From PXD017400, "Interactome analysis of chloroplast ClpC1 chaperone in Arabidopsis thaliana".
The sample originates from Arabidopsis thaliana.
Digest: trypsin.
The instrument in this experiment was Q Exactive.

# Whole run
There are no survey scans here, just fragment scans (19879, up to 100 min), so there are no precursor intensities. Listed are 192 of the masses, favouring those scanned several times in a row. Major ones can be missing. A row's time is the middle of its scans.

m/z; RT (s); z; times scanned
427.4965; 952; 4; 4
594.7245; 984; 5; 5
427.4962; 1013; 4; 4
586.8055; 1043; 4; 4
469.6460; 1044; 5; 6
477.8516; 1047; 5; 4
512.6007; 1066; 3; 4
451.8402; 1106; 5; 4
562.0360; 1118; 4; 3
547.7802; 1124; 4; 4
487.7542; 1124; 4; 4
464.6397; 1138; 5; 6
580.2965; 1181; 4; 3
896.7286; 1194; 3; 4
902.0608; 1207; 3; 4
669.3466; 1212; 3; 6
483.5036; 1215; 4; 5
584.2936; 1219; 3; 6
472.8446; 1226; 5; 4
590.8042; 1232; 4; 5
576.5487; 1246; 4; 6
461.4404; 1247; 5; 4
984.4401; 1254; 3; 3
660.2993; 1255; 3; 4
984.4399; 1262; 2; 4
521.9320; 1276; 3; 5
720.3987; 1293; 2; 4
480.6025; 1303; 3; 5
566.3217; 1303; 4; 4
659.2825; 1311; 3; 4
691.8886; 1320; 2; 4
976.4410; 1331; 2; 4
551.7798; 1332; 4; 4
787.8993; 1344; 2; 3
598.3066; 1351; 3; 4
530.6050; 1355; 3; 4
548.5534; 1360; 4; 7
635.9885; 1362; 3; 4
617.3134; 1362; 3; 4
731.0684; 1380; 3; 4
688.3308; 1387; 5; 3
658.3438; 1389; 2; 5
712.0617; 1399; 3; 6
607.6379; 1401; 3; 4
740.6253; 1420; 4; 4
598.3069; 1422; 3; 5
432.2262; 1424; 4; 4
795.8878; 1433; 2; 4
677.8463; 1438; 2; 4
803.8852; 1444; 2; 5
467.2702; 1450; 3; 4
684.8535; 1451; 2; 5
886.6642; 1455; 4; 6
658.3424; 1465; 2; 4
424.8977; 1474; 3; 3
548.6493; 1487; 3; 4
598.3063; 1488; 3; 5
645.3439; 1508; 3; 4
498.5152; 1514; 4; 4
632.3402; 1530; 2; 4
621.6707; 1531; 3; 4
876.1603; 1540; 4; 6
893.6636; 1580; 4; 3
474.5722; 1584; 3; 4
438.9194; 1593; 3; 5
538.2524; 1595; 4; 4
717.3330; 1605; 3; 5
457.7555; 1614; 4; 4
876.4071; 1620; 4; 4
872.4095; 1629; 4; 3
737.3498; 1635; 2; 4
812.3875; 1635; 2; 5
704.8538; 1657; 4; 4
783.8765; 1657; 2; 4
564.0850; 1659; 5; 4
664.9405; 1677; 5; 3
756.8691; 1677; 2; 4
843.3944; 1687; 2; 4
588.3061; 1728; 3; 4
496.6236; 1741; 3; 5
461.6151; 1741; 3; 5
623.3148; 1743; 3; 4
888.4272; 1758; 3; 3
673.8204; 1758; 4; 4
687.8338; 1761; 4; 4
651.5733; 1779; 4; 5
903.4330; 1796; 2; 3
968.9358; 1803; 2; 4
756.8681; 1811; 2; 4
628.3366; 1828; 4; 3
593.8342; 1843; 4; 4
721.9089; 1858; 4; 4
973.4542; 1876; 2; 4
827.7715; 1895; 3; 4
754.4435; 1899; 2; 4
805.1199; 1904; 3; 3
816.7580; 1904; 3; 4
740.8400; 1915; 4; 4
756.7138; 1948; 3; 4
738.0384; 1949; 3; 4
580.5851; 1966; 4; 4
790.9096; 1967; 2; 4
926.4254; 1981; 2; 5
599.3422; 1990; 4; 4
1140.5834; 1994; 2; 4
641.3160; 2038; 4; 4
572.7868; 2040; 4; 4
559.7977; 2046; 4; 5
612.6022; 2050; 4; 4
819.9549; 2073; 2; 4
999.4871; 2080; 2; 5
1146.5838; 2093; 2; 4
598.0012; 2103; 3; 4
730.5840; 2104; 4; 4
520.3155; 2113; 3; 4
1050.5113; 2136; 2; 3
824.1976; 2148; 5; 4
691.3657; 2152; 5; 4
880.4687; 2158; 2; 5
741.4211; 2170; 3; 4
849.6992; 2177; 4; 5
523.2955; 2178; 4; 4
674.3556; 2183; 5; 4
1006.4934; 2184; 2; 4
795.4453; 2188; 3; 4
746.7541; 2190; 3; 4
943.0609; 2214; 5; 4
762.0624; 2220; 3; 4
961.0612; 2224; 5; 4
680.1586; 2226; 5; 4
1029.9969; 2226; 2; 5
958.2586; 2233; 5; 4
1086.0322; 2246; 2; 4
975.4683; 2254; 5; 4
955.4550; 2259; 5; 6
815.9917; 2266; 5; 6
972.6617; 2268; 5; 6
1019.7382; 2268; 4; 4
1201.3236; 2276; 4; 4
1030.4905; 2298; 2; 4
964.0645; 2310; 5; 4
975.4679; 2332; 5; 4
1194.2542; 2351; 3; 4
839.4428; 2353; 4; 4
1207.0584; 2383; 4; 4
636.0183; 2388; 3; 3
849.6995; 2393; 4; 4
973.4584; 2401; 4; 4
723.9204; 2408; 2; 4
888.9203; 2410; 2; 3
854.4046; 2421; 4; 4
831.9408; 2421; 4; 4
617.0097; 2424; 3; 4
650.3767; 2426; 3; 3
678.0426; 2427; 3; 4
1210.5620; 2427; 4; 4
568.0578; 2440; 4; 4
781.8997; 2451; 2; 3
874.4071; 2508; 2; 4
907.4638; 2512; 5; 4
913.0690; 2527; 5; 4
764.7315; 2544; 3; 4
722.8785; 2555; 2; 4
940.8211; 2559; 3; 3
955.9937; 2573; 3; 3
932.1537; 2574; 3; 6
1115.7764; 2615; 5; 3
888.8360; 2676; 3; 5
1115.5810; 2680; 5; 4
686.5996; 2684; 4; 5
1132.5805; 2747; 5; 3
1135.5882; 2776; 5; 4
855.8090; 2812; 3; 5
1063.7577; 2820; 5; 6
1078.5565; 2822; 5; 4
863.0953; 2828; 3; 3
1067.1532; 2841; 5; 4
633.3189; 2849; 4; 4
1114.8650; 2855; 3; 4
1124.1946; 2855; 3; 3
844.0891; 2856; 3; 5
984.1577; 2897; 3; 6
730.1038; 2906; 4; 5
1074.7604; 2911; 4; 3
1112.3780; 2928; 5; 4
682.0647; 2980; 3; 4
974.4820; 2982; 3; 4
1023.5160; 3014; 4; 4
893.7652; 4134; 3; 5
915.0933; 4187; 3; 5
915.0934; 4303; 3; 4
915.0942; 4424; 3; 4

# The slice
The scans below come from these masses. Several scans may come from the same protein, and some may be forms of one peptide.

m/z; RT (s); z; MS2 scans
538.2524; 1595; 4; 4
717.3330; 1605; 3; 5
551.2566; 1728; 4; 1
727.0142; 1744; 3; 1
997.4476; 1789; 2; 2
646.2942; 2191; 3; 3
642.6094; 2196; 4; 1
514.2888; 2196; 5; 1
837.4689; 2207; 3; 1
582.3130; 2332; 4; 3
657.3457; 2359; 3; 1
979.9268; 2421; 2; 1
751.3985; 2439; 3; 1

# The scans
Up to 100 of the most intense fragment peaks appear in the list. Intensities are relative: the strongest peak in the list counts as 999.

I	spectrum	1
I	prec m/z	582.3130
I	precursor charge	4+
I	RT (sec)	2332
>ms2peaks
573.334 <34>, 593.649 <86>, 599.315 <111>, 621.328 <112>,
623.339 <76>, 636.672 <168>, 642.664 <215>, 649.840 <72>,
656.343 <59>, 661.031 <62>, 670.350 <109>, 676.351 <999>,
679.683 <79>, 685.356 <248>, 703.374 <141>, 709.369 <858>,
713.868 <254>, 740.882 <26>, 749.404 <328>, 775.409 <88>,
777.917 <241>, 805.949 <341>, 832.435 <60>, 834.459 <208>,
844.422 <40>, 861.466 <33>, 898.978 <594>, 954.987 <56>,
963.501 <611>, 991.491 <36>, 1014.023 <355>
Interpreted peaks:
m/z 775.41: y6
m/z 621.33: y9(2+)
m/z 685.36: y10(2+)
m/z 777.92: y11(2+)
m/z 834.46: y12(2+)
m/z 898.98: y13(2+)
m/z 963.50: y14(2+)
m/z 642.66: y14(3+)
m/z 1014.02: y15(2+)
m/z 676.35: y15(3+)
m/z 709.37: y16(3+)
m/z 954.99: y14-NH3(2+)
What it could be:
* SLVTEELK[Carbamidomethyl]QYFRPEFLNR (40%)
* SLVTEE[Carbamidomethyl]LKQYFRPEFLNR (20%)
* SLVTEELKQYFRPE[Carbamidomethyl]FLNR (10%)
Source protein: Chaperone protein ClpC1, chloroplastic (CLPC1, Q9FI56) (or a close relative), if the peptide is right

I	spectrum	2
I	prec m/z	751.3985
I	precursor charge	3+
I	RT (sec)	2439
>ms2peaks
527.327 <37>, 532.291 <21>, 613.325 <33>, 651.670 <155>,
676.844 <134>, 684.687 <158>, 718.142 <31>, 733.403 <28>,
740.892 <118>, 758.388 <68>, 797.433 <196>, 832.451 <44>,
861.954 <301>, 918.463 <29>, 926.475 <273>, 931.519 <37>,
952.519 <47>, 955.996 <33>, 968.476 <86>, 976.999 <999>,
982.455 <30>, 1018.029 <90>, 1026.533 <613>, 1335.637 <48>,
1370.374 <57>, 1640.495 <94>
Interpreted peaks:
m/z 532.29: y4
m/z 758.39: y6
m/z 676.84: y10(2+)
m/z 740.89: y11(2+)
m/z 797.43: y12(2+)
m/z 861.95: y13(2+)
m/z 926.48: y14(2+)
m/z 977.00: y15(2+)
m/z 651.67: y15(3+)
m/z 1026.53: y16(2+)
m/z 1018.03: y16-NH3(2+)
What it could be:
* SLVTEELKQYFRPEFLN[Ammonia-loss]R (70%)
Source protein: Chaperone protein ClpC1, chloroplastic (CLPC1, Q9FI56) (or a close relative), if the peptide is right

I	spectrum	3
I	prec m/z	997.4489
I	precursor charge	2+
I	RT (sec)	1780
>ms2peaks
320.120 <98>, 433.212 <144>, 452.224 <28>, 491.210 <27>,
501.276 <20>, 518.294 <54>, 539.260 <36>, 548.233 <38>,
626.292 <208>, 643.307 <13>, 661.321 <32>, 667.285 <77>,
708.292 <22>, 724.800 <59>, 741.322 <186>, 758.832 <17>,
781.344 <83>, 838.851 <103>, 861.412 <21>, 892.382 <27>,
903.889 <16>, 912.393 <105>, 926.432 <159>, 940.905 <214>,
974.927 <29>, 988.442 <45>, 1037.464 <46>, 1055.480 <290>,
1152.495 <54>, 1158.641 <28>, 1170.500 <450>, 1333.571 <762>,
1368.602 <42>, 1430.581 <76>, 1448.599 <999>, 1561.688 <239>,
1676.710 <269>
Interpreted peaks:
m/z 452.22: y3
m/z 539.26: y4
m/z 626.29: y5
m/z 741.32: y6
m/z 926.43: y7
m/z 1055.48: y8
m/z 1170.50: y9
m/z 1333.57: y10
m/z 667.29: y10(2+)
m/z 1448.60: y11
m/z 724.80: y11(2+)
m/z 1561.69: y12
m/z 781.34: y12(2+)
m/z 1676.71: y13
m/z 838.85: y13(2+)
m/z 912.39: y14(2+)
m/z 940.91: y15(2+)
m/z 433.21: b4
m/z 661.32: b6
m/z 1368.60: b11
m/z 1037.46: y8-H2O
m/z 1152.50: y9-H2O
m/z 1430.58: y11-H2O
m/z 903.89: y14-NH3(2+)
m/z 643.31: b6-H2O
m/z 988.44: parent-H2O(2+)
What it could be:
* IGFDLDYDEK[Carbamidomethyl]DSSYNR (70%)
Source protein: Chaperone protein ClpC1, chloroplastic (CLPC1, Q9FI56), if the peptide is right

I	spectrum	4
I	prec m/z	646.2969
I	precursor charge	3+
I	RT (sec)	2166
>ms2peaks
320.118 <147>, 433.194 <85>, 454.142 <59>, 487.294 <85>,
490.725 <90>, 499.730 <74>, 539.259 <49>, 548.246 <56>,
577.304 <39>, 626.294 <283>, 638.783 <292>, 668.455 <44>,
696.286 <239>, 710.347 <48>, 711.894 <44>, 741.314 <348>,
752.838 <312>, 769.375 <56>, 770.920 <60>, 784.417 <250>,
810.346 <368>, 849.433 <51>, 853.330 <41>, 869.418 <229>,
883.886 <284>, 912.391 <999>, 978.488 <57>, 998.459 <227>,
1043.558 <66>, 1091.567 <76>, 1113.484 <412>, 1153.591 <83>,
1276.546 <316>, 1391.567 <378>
Interpreted peaks:
m/z 539.26: y4
m/z 626.29: y5
m/z 741.31: y6
m/z 869.42: y7
m/z 998.46: y8
m/z 499.73: y8(2+)
m/z 1113.48: y9
m/z 1276.55: y10
m/z 638.78: y10(2+)
m/z 1391.57: y11
m/z 696.29: y11(2+)
m/z 752.84: y12(2+)
m/z 810.35: y13(2+)
m/z 883.89: y14(2+)
m/z 912.39: y15(2+)
m/z 490.73: y8-H2O(2+)
m/z 548.25: y9-H2O(2+)
What it could be:
* IGFDLDYDEKDSSYNR (90%)
Source protein: Chaperone protein ClpC1, chloroplastic (CLPC1, Q9FI56)

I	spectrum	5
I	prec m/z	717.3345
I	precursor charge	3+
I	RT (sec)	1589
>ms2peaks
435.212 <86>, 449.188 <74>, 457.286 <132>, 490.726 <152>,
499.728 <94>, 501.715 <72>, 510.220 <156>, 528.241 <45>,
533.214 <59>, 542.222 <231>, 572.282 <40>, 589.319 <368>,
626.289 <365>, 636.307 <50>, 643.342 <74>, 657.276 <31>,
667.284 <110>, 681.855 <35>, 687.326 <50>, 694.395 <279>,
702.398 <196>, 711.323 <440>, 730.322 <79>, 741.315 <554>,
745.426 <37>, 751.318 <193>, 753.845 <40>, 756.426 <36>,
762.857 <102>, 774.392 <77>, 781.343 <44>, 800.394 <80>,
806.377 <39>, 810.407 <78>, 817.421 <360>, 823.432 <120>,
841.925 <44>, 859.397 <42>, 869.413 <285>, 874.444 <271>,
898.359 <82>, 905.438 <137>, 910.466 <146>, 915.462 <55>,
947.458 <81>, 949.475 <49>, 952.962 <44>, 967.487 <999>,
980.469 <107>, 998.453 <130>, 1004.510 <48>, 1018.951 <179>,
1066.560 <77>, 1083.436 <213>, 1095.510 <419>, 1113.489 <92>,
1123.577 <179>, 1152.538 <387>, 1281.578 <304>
Compared with scan 4, this peptide measures about 213.11 Da heavier. Shared peaks include that scan's y5, y6, y7, y8 and y8(2+).
Interpreted peaks:
m/z 626.29: y5
m/z 741.32: y6
m/z 869.41: y7
m/z 435.21: y7(2+)
m/z 998.45: y8
m/z 499.73: y8(2+)
m/z 667.28: y10(2+)
m/z 781.34: y12(2+)
m/z 589.32: b5
m/z 702.40: b6
m/z 817.42: b7
m/z 980.47: b8
m/z 1152.54: b9
m/z 1281.58: b10
m/z 762.86: b12(2+)
m/z 806.38: b13(2+)
m/z 490.73: y8-H2O(2+)
m/z 572.28: b5-NH3
m/z 800.39: b7-NH3
m/z 753.85: b12-H2O(2+)
m/z 711.32: parent-H2O(3+)
What it could be:
* RIGFDLDYD[Carbamidomethyl]EKDSSYNR (65%)
* RIGFDLDYDE[Carbamidomethyl]KDSSYNR (5%)
Source protein: Chaperone protein ClpC1, chloroplastic (CLPC1, Q9FI56), if the peptide is right

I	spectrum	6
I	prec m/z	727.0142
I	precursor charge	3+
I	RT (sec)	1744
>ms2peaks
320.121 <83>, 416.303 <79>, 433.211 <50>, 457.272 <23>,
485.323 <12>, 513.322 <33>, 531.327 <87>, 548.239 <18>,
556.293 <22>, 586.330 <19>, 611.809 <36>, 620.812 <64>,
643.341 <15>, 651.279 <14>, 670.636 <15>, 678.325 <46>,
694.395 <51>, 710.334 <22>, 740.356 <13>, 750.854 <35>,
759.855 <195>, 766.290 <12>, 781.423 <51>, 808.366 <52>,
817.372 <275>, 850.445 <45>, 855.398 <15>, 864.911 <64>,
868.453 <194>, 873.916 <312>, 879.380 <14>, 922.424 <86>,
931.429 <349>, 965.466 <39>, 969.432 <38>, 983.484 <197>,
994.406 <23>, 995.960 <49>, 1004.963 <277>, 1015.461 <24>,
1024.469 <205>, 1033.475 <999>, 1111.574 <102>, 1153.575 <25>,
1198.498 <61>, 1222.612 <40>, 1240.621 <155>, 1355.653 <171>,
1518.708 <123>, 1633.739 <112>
Compared with scan 4, this peptide measures about 242.15 Da heavier. Moved by the same mass: that scan's y4 to 781.42 (y6 here), y5 to 868.45 (y7 here), y6 to 983.48 (y8 here), y7 to 1111.57 (y9 here), y8 to 1240.62 (y10 here).
Interpreted peaks:
m/z 416.30: y3
m/z 531.33: y4
m/z 694.40: y5
m/z 781.42: y6
m/z 868.45: y7
m/z 983.48: y8
m/z 1111.57: y9
m/z 556.29: y9(2+)
m/z 1240.62: y10
m/z 620.81: y10(2+)
m/z 1355.65: y11
m/z 678.33: y11(2+)
m/z 1518.71: y12
m/z 759.86: y12(2+)
m/z 1633.74: y13
m/z 817.37: y13(2+)
m/z 873.92: y14(2+)
m/z 931.43: y15(2+)
m/z 1004.96: y16(2+)
m/z 1033.48: y17(2+)
m/z 433.21: b4
m/z 850.45: y7-H2O
m/z 965.47: y8-H2O
m/z 1222.61: y10-H2O
m/z 611.81: y10-H2O(2+)
m/z 750.85: y12-H2O(2+)
m/z 808.37: y13-H2O(2+)
m/z 864.91: y14-H2O(2+)
m/z 922.42: y15-H2O(2+)
m/z 995.96: y16-H2O(2+)
m/z 1024.47: y17-H2O(2+)
What it could be:
* IGFDLDYDEKDSSYN[Deamidated]RIK (99%)
Source protein: Chaperone protein ClpC1, chloroplastic (CLPC1, Q9FI56)

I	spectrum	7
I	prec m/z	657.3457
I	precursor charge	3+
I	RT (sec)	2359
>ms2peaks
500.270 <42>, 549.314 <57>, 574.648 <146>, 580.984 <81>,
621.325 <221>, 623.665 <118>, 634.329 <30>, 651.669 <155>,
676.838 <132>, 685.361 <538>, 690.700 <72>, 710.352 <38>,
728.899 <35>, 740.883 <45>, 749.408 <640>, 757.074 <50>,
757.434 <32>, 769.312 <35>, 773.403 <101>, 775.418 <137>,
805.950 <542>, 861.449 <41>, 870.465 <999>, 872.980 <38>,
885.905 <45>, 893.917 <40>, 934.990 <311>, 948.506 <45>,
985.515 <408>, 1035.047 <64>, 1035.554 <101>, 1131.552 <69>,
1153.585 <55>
Interpreted peaks:
m/z 549.31: y4
m/z 775.42: y6
m/z 621.33: y9(2+)
m/z 685.36: y10(2+)
m/z 749.41: y11(2+)
m/z 805.95: y12(2+)
m/z 870.47: y13(2+)
m/z 934.99: y14(2+)
m/z 623.67: y14(3+)
m/z 676.84: y10-NH3(2+)
m/z 740.88: y11-NH3(2+)
m/z 861.45: y13-H2O(2+)
m/z 651.67: parent-NH3(3+)
m/z 985.52: parent(2+)
What it could be:
* TEELKQYFRPEFLNR (99%)
Source protein: Chaperone protein ClpC1, chloroplastic (CLPC1, Q9FI56) (or a close relative)

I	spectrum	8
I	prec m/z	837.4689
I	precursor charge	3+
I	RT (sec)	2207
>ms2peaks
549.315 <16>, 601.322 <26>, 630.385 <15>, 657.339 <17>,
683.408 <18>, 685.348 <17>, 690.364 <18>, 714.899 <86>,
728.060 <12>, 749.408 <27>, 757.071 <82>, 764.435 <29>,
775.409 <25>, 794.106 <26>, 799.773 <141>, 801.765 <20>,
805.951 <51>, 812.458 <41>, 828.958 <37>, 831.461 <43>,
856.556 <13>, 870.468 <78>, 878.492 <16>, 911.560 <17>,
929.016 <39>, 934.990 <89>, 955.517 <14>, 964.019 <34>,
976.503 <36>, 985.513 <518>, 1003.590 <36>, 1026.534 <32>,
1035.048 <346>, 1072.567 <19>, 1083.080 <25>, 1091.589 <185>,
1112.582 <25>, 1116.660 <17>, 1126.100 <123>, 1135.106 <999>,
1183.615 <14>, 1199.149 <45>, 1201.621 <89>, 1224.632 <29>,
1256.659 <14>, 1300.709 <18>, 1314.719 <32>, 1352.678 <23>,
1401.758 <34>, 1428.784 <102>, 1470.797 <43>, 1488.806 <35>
Relative to scan 7, this peptide measures about 540.37 Da heavier. The peaks in common include scan 7's y4, y6, y10(2+), y11(2+), y12(2+), y13(2+) and y14(2+).
Interpreted peaks:
m/z 549.32: y4
m/z 775.41: y6
m/z 685.35: y10(2+)
m/z 749.41: y11(2+)
m/z 805.95: y12(2+)
m/z 870.47: y13(2+)
m/z 934.99: y14(2+)
m/z 985.51: y15(2+)
m/z 1035.05: y16(2+)
m/z 1091.59: y17(2+)
m/z 728.06: y17(3+)
m/z 1135.11: y18(2+)
m/z 757.07: y18(3+)
m/z 1199.15: y19(2+)
m/z 799.77: y19(3+)
m/z 1224.63: y9-NH3
m/z 1352.68: y10-NH3
m/z 976.50: y15-H2O(2+)
m/z 1026.53: y16-NH3(2+)
m/z 1083.08: y17-NH3(2+)
m/z 1126.10: y18-H2O(2+)
m/z 831.46: parent-H2O(3+)
What it could be:
* IKSLVTEELKQYFRPEFLNR (99%)
Source protein: Chaperone protein ClpC1, chloroplastic (CLPC1, Q9FI56) (or a close relative)

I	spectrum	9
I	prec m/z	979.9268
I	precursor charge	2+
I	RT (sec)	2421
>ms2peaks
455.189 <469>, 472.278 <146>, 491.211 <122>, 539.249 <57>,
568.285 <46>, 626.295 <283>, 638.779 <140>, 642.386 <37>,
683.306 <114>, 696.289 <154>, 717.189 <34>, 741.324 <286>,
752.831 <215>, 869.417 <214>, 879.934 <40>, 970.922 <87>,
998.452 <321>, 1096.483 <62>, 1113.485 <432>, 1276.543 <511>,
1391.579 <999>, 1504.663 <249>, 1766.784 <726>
Relative to scan 4, the neutral mass is about 21.97 Da heavier. Recurring here: that scan's y7, y8, y9, y10, y10(2+), y11, y11(2+) and y12(2+).
Interpreted peaks:
m/z 539.25: y4
m/z 626.30: y5
m/z 741.32: y6
m/z 869.42: y7
m/z 998.45: y8
m/z 1113.49: y9
m/z 1276.54: y10
m/z 638.78: y10(2+)
m/z 1391.58: y11
m/z 696.29: y11(2+)
m/z 1504.66: y12
m/z 752.83: y12(2+)
m/z 455.19: b4
m/z 568.29: b5
m/z 683.31: b6
m/z 491.21: y8-NH3(2+)
m/z 970.92: parent-H2O(2+)
What it could be:
* IGFDLDYDEKDSSYNR + a sodium ion in place of a proton (+21.982 Da) (site open) (90%)
Source protein: Chaperone protein ClpC1, chloroplastic (CLPC1, Q9FI56)

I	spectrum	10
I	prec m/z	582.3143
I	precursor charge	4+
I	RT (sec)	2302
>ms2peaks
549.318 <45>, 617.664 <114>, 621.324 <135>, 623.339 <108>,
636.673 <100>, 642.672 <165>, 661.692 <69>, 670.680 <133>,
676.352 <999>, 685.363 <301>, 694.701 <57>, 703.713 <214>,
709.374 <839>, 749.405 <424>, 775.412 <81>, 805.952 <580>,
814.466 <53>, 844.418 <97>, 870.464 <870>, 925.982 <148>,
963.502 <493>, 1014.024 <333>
Relative to scan 8, the neutral mass is about 184.16 Da lighter. Recurring here: scan 8's y4, y6, y10(2+), y11(2+), y12(2+) and y13(2+).
Interpreted peaks:
m/z 549.32: y4
m/z 775.41: y6
m/z 621.32: y9(2+)
m/z 685.36: y10(2+)
m/z 749.41: y11(2+)
m/z 805.95: y12(2+)
m/z 870.46: y13(2+)
m/z 963.50: y14(2+)
m/z 642.67: y14(3+)
m/z 1014.02: y15(2+)
m/z 676.35: y15(3+)
m/z 709.37: y16(3+)
What it could be:
* SLVTE[Carbamidomethyl]ELKQYFRPEFLNR (75%)
* SLVTEE[Carbamidomethyl]LKQYFRPEFLNR (10%)
Source protein: Chaperone protein ClpC1, chloroplastic (CLPC1, Q9FI56) (or a close relative)

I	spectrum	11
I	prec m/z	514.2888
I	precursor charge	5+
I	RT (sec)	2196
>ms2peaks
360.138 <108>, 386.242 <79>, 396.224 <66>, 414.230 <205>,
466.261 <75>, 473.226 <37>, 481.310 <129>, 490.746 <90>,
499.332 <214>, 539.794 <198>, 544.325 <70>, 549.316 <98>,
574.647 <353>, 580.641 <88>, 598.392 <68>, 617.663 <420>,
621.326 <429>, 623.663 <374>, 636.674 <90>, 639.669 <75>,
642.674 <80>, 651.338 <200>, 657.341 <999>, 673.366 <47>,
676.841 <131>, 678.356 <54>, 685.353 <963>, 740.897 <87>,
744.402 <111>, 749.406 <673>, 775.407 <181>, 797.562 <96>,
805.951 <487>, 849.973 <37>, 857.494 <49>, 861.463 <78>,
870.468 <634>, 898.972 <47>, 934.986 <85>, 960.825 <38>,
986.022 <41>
Interpreted peaks:
m/z 549.32: y4
m/z 678.36: y5
m/z 775.41: y6
m/z 466.26: y7(2+)
m/z 539.79: y8(2+)
m/z 621.33: y9(2+)
m/z 685.35: y10(2+)
m/z 749.41: y11(2+)
m/z 805.95: y12(2+)
m/z 870.47: y13(2+)
m/z 580.64: y13(3+)
m/z 934.99: y14(2+)
m/z 623.66: y14(3+)
m/z 657.34: y15(3+)
m/z 386.24: b3
m/z 499.33: b4
m/z 598.39: b5
m/z 676.84: y10-NH3(2+)
m/z 740.90: y11-NH3(2+)
m/z 861.46: y13-H2O(2+)
m/z 481.31: b4-H2O
m/z 473.23: internal-TEEL
What it could be:
* [Carbamidomethyl]-IKSLVTEELKQYFRPEFLNR (45%)
* IK[Carbamidomethyl]SLVTEELKQYFRPEFLNR (30%)
Source protein: Chaperone protein ClpC1, chloroplastic (CLPC1, Q9FI56) (or a close relative), if the peptide is right

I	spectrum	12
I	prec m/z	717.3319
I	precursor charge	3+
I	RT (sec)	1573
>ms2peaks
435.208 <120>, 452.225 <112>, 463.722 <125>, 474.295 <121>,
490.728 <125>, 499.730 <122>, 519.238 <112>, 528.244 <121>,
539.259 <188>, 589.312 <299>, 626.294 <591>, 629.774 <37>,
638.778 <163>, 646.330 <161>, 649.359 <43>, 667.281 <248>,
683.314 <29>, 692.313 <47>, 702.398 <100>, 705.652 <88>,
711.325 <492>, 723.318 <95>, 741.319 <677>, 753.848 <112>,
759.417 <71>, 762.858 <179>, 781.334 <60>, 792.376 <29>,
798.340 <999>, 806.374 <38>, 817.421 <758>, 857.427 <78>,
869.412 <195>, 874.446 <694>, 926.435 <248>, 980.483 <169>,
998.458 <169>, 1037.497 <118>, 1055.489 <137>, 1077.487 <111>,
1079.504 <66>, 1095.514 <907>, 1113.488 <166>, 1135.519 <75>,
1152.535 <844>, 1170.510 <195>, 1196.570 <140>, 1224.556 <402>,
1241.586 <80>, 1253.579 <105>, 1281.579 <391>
Interpreted peaks:
m/z 452.23: y3
m/z 539.26: y4
m/z 626.29: y5
m/z 741.32: y6
m/z 926.44: y7
m/z 463.72: y7(2+)
m/z 1055.49: y8
m/z 528.24: y8(2+)
m/z 1170.51: y9
m/z 667.28: y10(2+)
m/z 781.33: y12(2+)
m/z 589.31: b5
m/z 702.40: b6
m/z 817.42: b7
m/z 980.48: b8
m/z 1095.51: b9
m/z 1224.56: b10
m/z 762.86: b12(2+)
m/z 806.37: b13(2+)
m/z 723.32: y6-H2O
m/z 519.24: y8-H2O(2+)
m/z 1077.49: b9-H2O
m/z 753.85: b12-H2O(2+)
m/z 1196.57: a10
m/z 711.33: parent-H2O(3+)
What it could be:
* RIGFDLDYDEK[Carbamidomethyl]DSSYNR (35%)
* RIGFDLD[Carbamidomethyl]YDEKDSSYNR (15%)
* RIGFDLDYD[Carbamidomethyl]EKDSSYNR (5%)
* RIGFDLDYDEKD[Carbamidomethyl]SSYNR (5%)
Source protein: Chaperone protein ClpC1, chloroplastic (CLPC1, Q9FI56), if the peptide is right

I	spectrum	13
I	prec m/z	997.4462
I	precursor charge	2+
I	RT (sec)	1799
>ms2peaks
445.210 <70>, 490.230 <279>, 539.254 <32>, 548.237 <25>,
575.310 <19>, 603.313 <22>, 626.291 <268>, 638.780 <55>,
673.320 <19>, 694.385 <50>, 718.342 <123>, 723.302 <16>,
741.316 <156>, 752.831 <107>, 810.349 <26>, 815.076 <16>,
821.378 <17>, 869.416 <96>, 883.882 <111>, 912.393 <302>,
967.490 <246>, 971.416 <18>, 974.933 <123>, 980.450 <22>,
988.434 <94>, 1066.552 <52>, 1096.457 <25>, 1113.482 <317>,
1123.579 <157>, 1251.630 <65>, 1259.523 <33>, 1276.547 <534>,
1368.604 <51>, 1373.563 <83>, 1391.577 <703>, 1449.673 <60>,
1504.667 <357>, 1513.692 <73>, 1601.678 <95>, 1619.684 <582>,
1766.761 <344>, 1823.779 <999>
Compared with scan 4, the neutral mass is about 57.01 Da heavier. Recurring here: that scan's y9, y10, y10(2+), y11, y12(2+), y13(2+), y14(2+) and y15(2+).
Interpreted peaks:
m/z 539.25: y4
m/z 626.29: y5
m/z 741.32: y6
m/z 869.42: y7
m/z 1113.48: y9
m/z 1276.55: y10
m/z 638.78: y10(2+)
m/z 1391.58: y11
m/z 1504.67: y12
m/z 752.83: y12(2+)
m/z 1619.68: y13
m/z 810.35: y13(2+)
m/z 1766.76: y14
m/z 883.88: y14(2+)
m/z 1823.78: y15
m/z 912.39: y15(2+)
m/z 490.23: b4
m/z 603.31: b5
m/z 718.34: b6
m/z 1368.60: b11
m/z 723.30: y6-H2O
m/z 980.45: y8-H2O
m/z 1096.46: y9-NH3
m/z 548.24: y9-H2O(2+)
m/z 1259.52: y10-NH3
m/z 1373.56: y11-H2O
m/z 1601.68: y13-H2O
m/z 988.43: parent-H2O(2+)
What it could be:
* [Carbamidomethyl]-IGFDLDYDEKDSSYNR (90%)
Source protein: Chaperone protein ClpC1, chloroplastic (CLPC1, Q9FI56)

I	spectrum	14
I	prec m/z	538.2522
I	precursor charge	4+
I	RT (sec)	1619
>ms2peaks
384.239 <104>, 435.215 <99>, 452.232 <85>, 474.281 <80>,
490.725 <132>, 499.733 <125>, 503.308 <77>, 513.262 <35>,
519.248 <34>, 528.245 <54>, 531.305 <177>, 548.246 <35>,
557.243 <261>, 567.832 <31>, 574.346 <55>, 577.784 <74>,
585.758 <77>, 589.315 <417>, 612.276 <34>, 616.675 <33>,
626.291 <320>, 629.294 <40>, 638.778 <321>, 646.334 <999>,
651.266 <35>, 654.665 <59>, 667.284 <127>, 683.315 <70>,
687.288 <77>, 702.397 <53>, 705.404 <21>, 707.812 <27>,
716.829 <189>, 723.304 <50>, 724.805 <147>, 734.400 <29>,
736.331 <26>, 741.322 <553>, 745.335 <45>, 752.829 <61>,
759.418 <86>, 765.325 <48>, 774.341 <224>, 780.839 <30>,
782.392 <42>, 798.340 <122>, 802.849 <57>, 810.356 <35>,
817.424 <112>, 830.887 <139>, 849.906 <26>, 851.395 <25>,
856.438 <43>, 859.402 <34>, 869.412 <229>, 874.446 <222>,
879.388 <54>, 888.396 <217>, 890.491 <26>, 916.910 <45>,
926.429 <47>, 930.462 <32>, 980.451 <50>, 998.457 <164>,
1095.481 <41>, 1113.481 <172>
Interpreted peaks:
m/z 452.23: y3
m/z 626.29: y5
m/z 741.32: y6
m/z 869.41: y7
m/z 435.22: y7(2+)
m/z 998.46: y8
m/z 499.73: y8(2+)
m/z 1113.48: y9
m/z 557.24: y9(2+)
m/z 638.78: y10(2+)
m/z 752.83: y12(2+)
m/z 810.36: y13(2+)
m/z 384.24: b3
m/z 531.31: b4
m/z 646.33: b5
m/z 759.42: b6
m/z 874.45: b7
m/z 723.30: y6-H2O
m/z 851.40: y7-H2O
m/z 980.45: y8-H2O
m/z 490.73: y8-H2O(2+)
m/z 1095.48: y9-H2O
m/z 548.25: y9-H2O(2+)
m/z 687.29: y11-H2O(2+)
m/z 856.44: b7-H2O
m/z 503.31: a4
What it could be:
* [Carbamidomethyl]-RIGFDLDYDEKDSSYNR (50%)
* RIGFDLD[Carbamidomethyl]YDEKDSSYNR (5%)
Source protein: Chaperone protein ClpC1, chloroplastic (CLPC1, Q9FI56), if the peptide is right

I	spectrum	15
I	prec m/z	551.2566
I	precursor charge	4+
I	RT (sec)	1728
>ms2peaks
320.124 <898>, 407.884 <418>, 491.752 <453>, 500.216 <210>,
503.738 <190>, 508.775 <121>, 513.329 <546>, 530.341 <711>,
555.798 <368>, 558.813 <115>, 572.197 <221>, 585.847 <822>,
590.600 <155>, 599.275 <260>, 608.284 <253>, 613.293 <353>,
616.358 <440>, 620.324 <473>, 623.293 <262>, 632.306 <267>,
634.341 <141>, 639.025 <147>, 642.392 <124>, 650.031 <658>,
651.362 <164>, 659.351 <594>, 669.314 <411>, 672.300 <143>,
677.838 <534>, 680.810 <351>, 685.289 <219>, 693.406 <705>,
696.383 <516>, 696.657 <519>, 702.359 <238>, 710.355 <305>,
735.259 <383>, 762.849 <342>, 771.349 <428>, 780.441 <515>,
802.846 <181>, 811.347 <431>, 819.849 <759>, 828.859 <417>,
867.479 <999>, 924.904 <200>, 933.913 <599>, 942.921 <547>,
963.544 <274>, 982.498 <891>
Interpreted peaks:
m/z 530.34: y4
m/z 693.41: y5
m/z 780.44: y6
m/z 867.48: y7
m/z 982.50: y8
m/z 491.75: y8(2+)
m/z 555.80: y9(2+)
m/z 620.32: y10(2+)
m/z 677.84: y11(2+)
m/z 828.86: y13(2+)
m/z 590.60: y14(3+)
m/z 942.92: y15(2+)
m/z 685.29: b6
m/z 669.31: y11-NH3(2+)
m/z 819.85: y13-H2O(2+)
m/z 933.91: y15-H2O(2+)
m/z 320.12: internal-GFD
What it could be:
* IGFDLDYDEKDSSYNRIK with an aluminium ion in place of three protons (+23.958 Da); the site is not settled (90%)
Source protein: Chaperone protein ClpC1, chloroplastic (CLPC1, Q9FI56)

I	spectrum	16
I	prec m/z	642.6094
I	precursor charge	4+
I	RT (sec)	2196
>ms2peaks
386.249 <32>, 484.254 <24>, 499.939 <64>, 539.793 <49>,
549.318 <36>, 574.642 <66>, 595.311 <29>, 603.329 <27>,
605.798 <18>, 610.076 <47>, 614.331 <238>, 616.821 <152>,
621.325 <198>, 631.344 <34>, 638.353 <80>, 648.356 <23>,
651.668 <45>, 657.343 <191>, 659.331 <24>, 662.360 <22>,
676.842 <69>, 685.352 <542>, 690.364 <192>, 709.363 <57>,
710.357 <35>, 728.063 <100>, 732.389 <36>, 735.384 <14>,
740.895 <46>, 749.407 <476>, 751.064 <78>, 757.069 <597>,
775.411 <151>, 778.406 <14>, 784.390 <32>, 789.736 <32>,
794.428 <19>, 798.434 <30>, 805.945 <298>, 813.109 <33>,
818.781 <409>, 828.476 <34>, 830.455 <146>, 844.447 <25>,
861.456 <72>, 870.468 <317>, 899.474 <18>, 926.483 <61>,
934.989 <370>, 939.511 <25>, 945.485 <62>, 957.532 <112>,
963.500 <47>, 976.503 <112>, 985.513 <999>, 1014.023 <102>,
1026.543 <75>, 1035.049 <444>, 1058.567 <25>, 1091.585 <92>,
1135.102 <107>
Relative to scan 8, this peptide measures about 57.02 Da heavier. Recurring here: that scan's y13(2+), y14(2+), y15(2+), y16(2+), y17(2+), y17(3+), y18(2+) and y18(3+). Moved by the same mass, divided by the ion's charge: that scan's y19(3+) to 818.78.
Interpreted peaks:
m/z 549.32: y4
m/z 775.41: y6
m/z 539.79: y8(2+)
m/z 621.33: y9(2+)
m/z 685.35: y10(2+)
m/z 749.41: y11(2+)
m/z 499.94: y11(3+)
m/z 805.95: y12(2+)
m/z 870.47: y13(2+)
m/z 934.99: y14(2+)
m/z 985.51: y15(2+)
m/z 657.34: y15(3+)
m/z 1035.05: y16(2+)
m/z 690.36: y16(3+)
m/z 1091.59: y17(2+)
m/z 728.06: y17(3+)
m/z 1135.10: y18(2+)
m/z 757.07: y18(3+)
m/z 818.78: y19(3+)
m/z 614.33: y19(4+)
m/z 828.48: b7
m/z 957.53: b8
m/z 798.43: b19(3+)
m/z 676.84: y10-NH3(2+)
m/z 740.90: y11-NH3(2+)
m/z 861.46: y13-H2O(2+)
m/z 926.48: y14-NH3(2+)
m/z 976.50: y15-H2O(2+)
m/z 1026.54: y16-NH3(2+)
m/z 939.51: b8-H2O
m/z 638.35: parent-NH3(4+)
What it could be:
* IK[Carbamidomethyl]SLVTEELKQYFRPEFLNR (65%)
* [Carbamidomethyl]-IKSLVTEELKQYFRPEFLNR (5%)
Source protein: Chaperone protein ClpC1, chloroplastic (CLPC1, Q9FI56) (or a close relative), if the peptide is right

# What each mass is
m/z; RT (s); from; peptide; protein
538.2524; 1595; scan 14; [Carbamidomethyl]-RIGFDLDYDEKDSSYNR (only a guess); CLPC1, if the peptide is right
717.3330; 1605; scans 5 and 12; RIGFDLDYD[Carbamidomethyl]EKDSSYNR (uncertain); CLPC1, if the peptide is right
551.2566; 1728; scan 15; IGFDLDYDEKDSSYNRIK plus an aluminium ion in place of three protons (+23.958 Da), site not determined; CLPC1
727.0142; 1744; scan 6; IGFDLDYDEKDSSYN[Deamidated]RIK; CLPC1
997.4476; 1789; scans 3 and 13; [Carbamidomethyl]-IGFDLDYDEKDSSYNR; CLPC1
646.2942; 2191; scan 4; IGFDLDYDEKDSSYNR; CLPC1
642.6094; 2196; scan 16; IK[Carbamidomethyl]SLVTEELKQYFRPEFLNR (uncertain); CLPC1 (or a close relative), if the peptide is right
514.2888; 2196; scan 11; [Carbamidomethyl]-IKSLVTEELKQYFRPEFLNR (only a guess); CLPC1 (or a close relative), if the peptide is right
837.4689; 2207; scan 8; IKSLVTEELKQYFRPEFLNR; CLPC1 (or a close relative)
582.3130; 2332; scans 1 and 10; SLVTE[Carbamidomethyl]ELKQYFRPEFLNR (site uncertain); CLPC1 (or a close relative)
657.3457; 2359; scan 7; TEELKQYFRPEFLNR; CLPC1 (or a close relative)
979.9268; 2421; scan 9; IGFDLDYDEKDSSYNR with a sodium ion in place of a proton (+21.982 Da) (unlocalised); CLPC1
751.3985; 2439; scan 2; SLVTEELKQYFRPEFLN[Ammonia-loss]R (uncertain); CLPC1 (or a close relative), if the peptide is right

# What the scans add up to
- Scans 4, 6, 7, 8, 9, 10, 13 and 15: 5 peptides of Chaperone protein ClpC1, chloroplastic (CLPC1, Q9FI56). These scans cover residues 772-807 of its 929 residues. 3 of the peptides could also come from a close relative. Scans 1, 2, 3, 5, 11, 12, 14 and 16 may belong here too.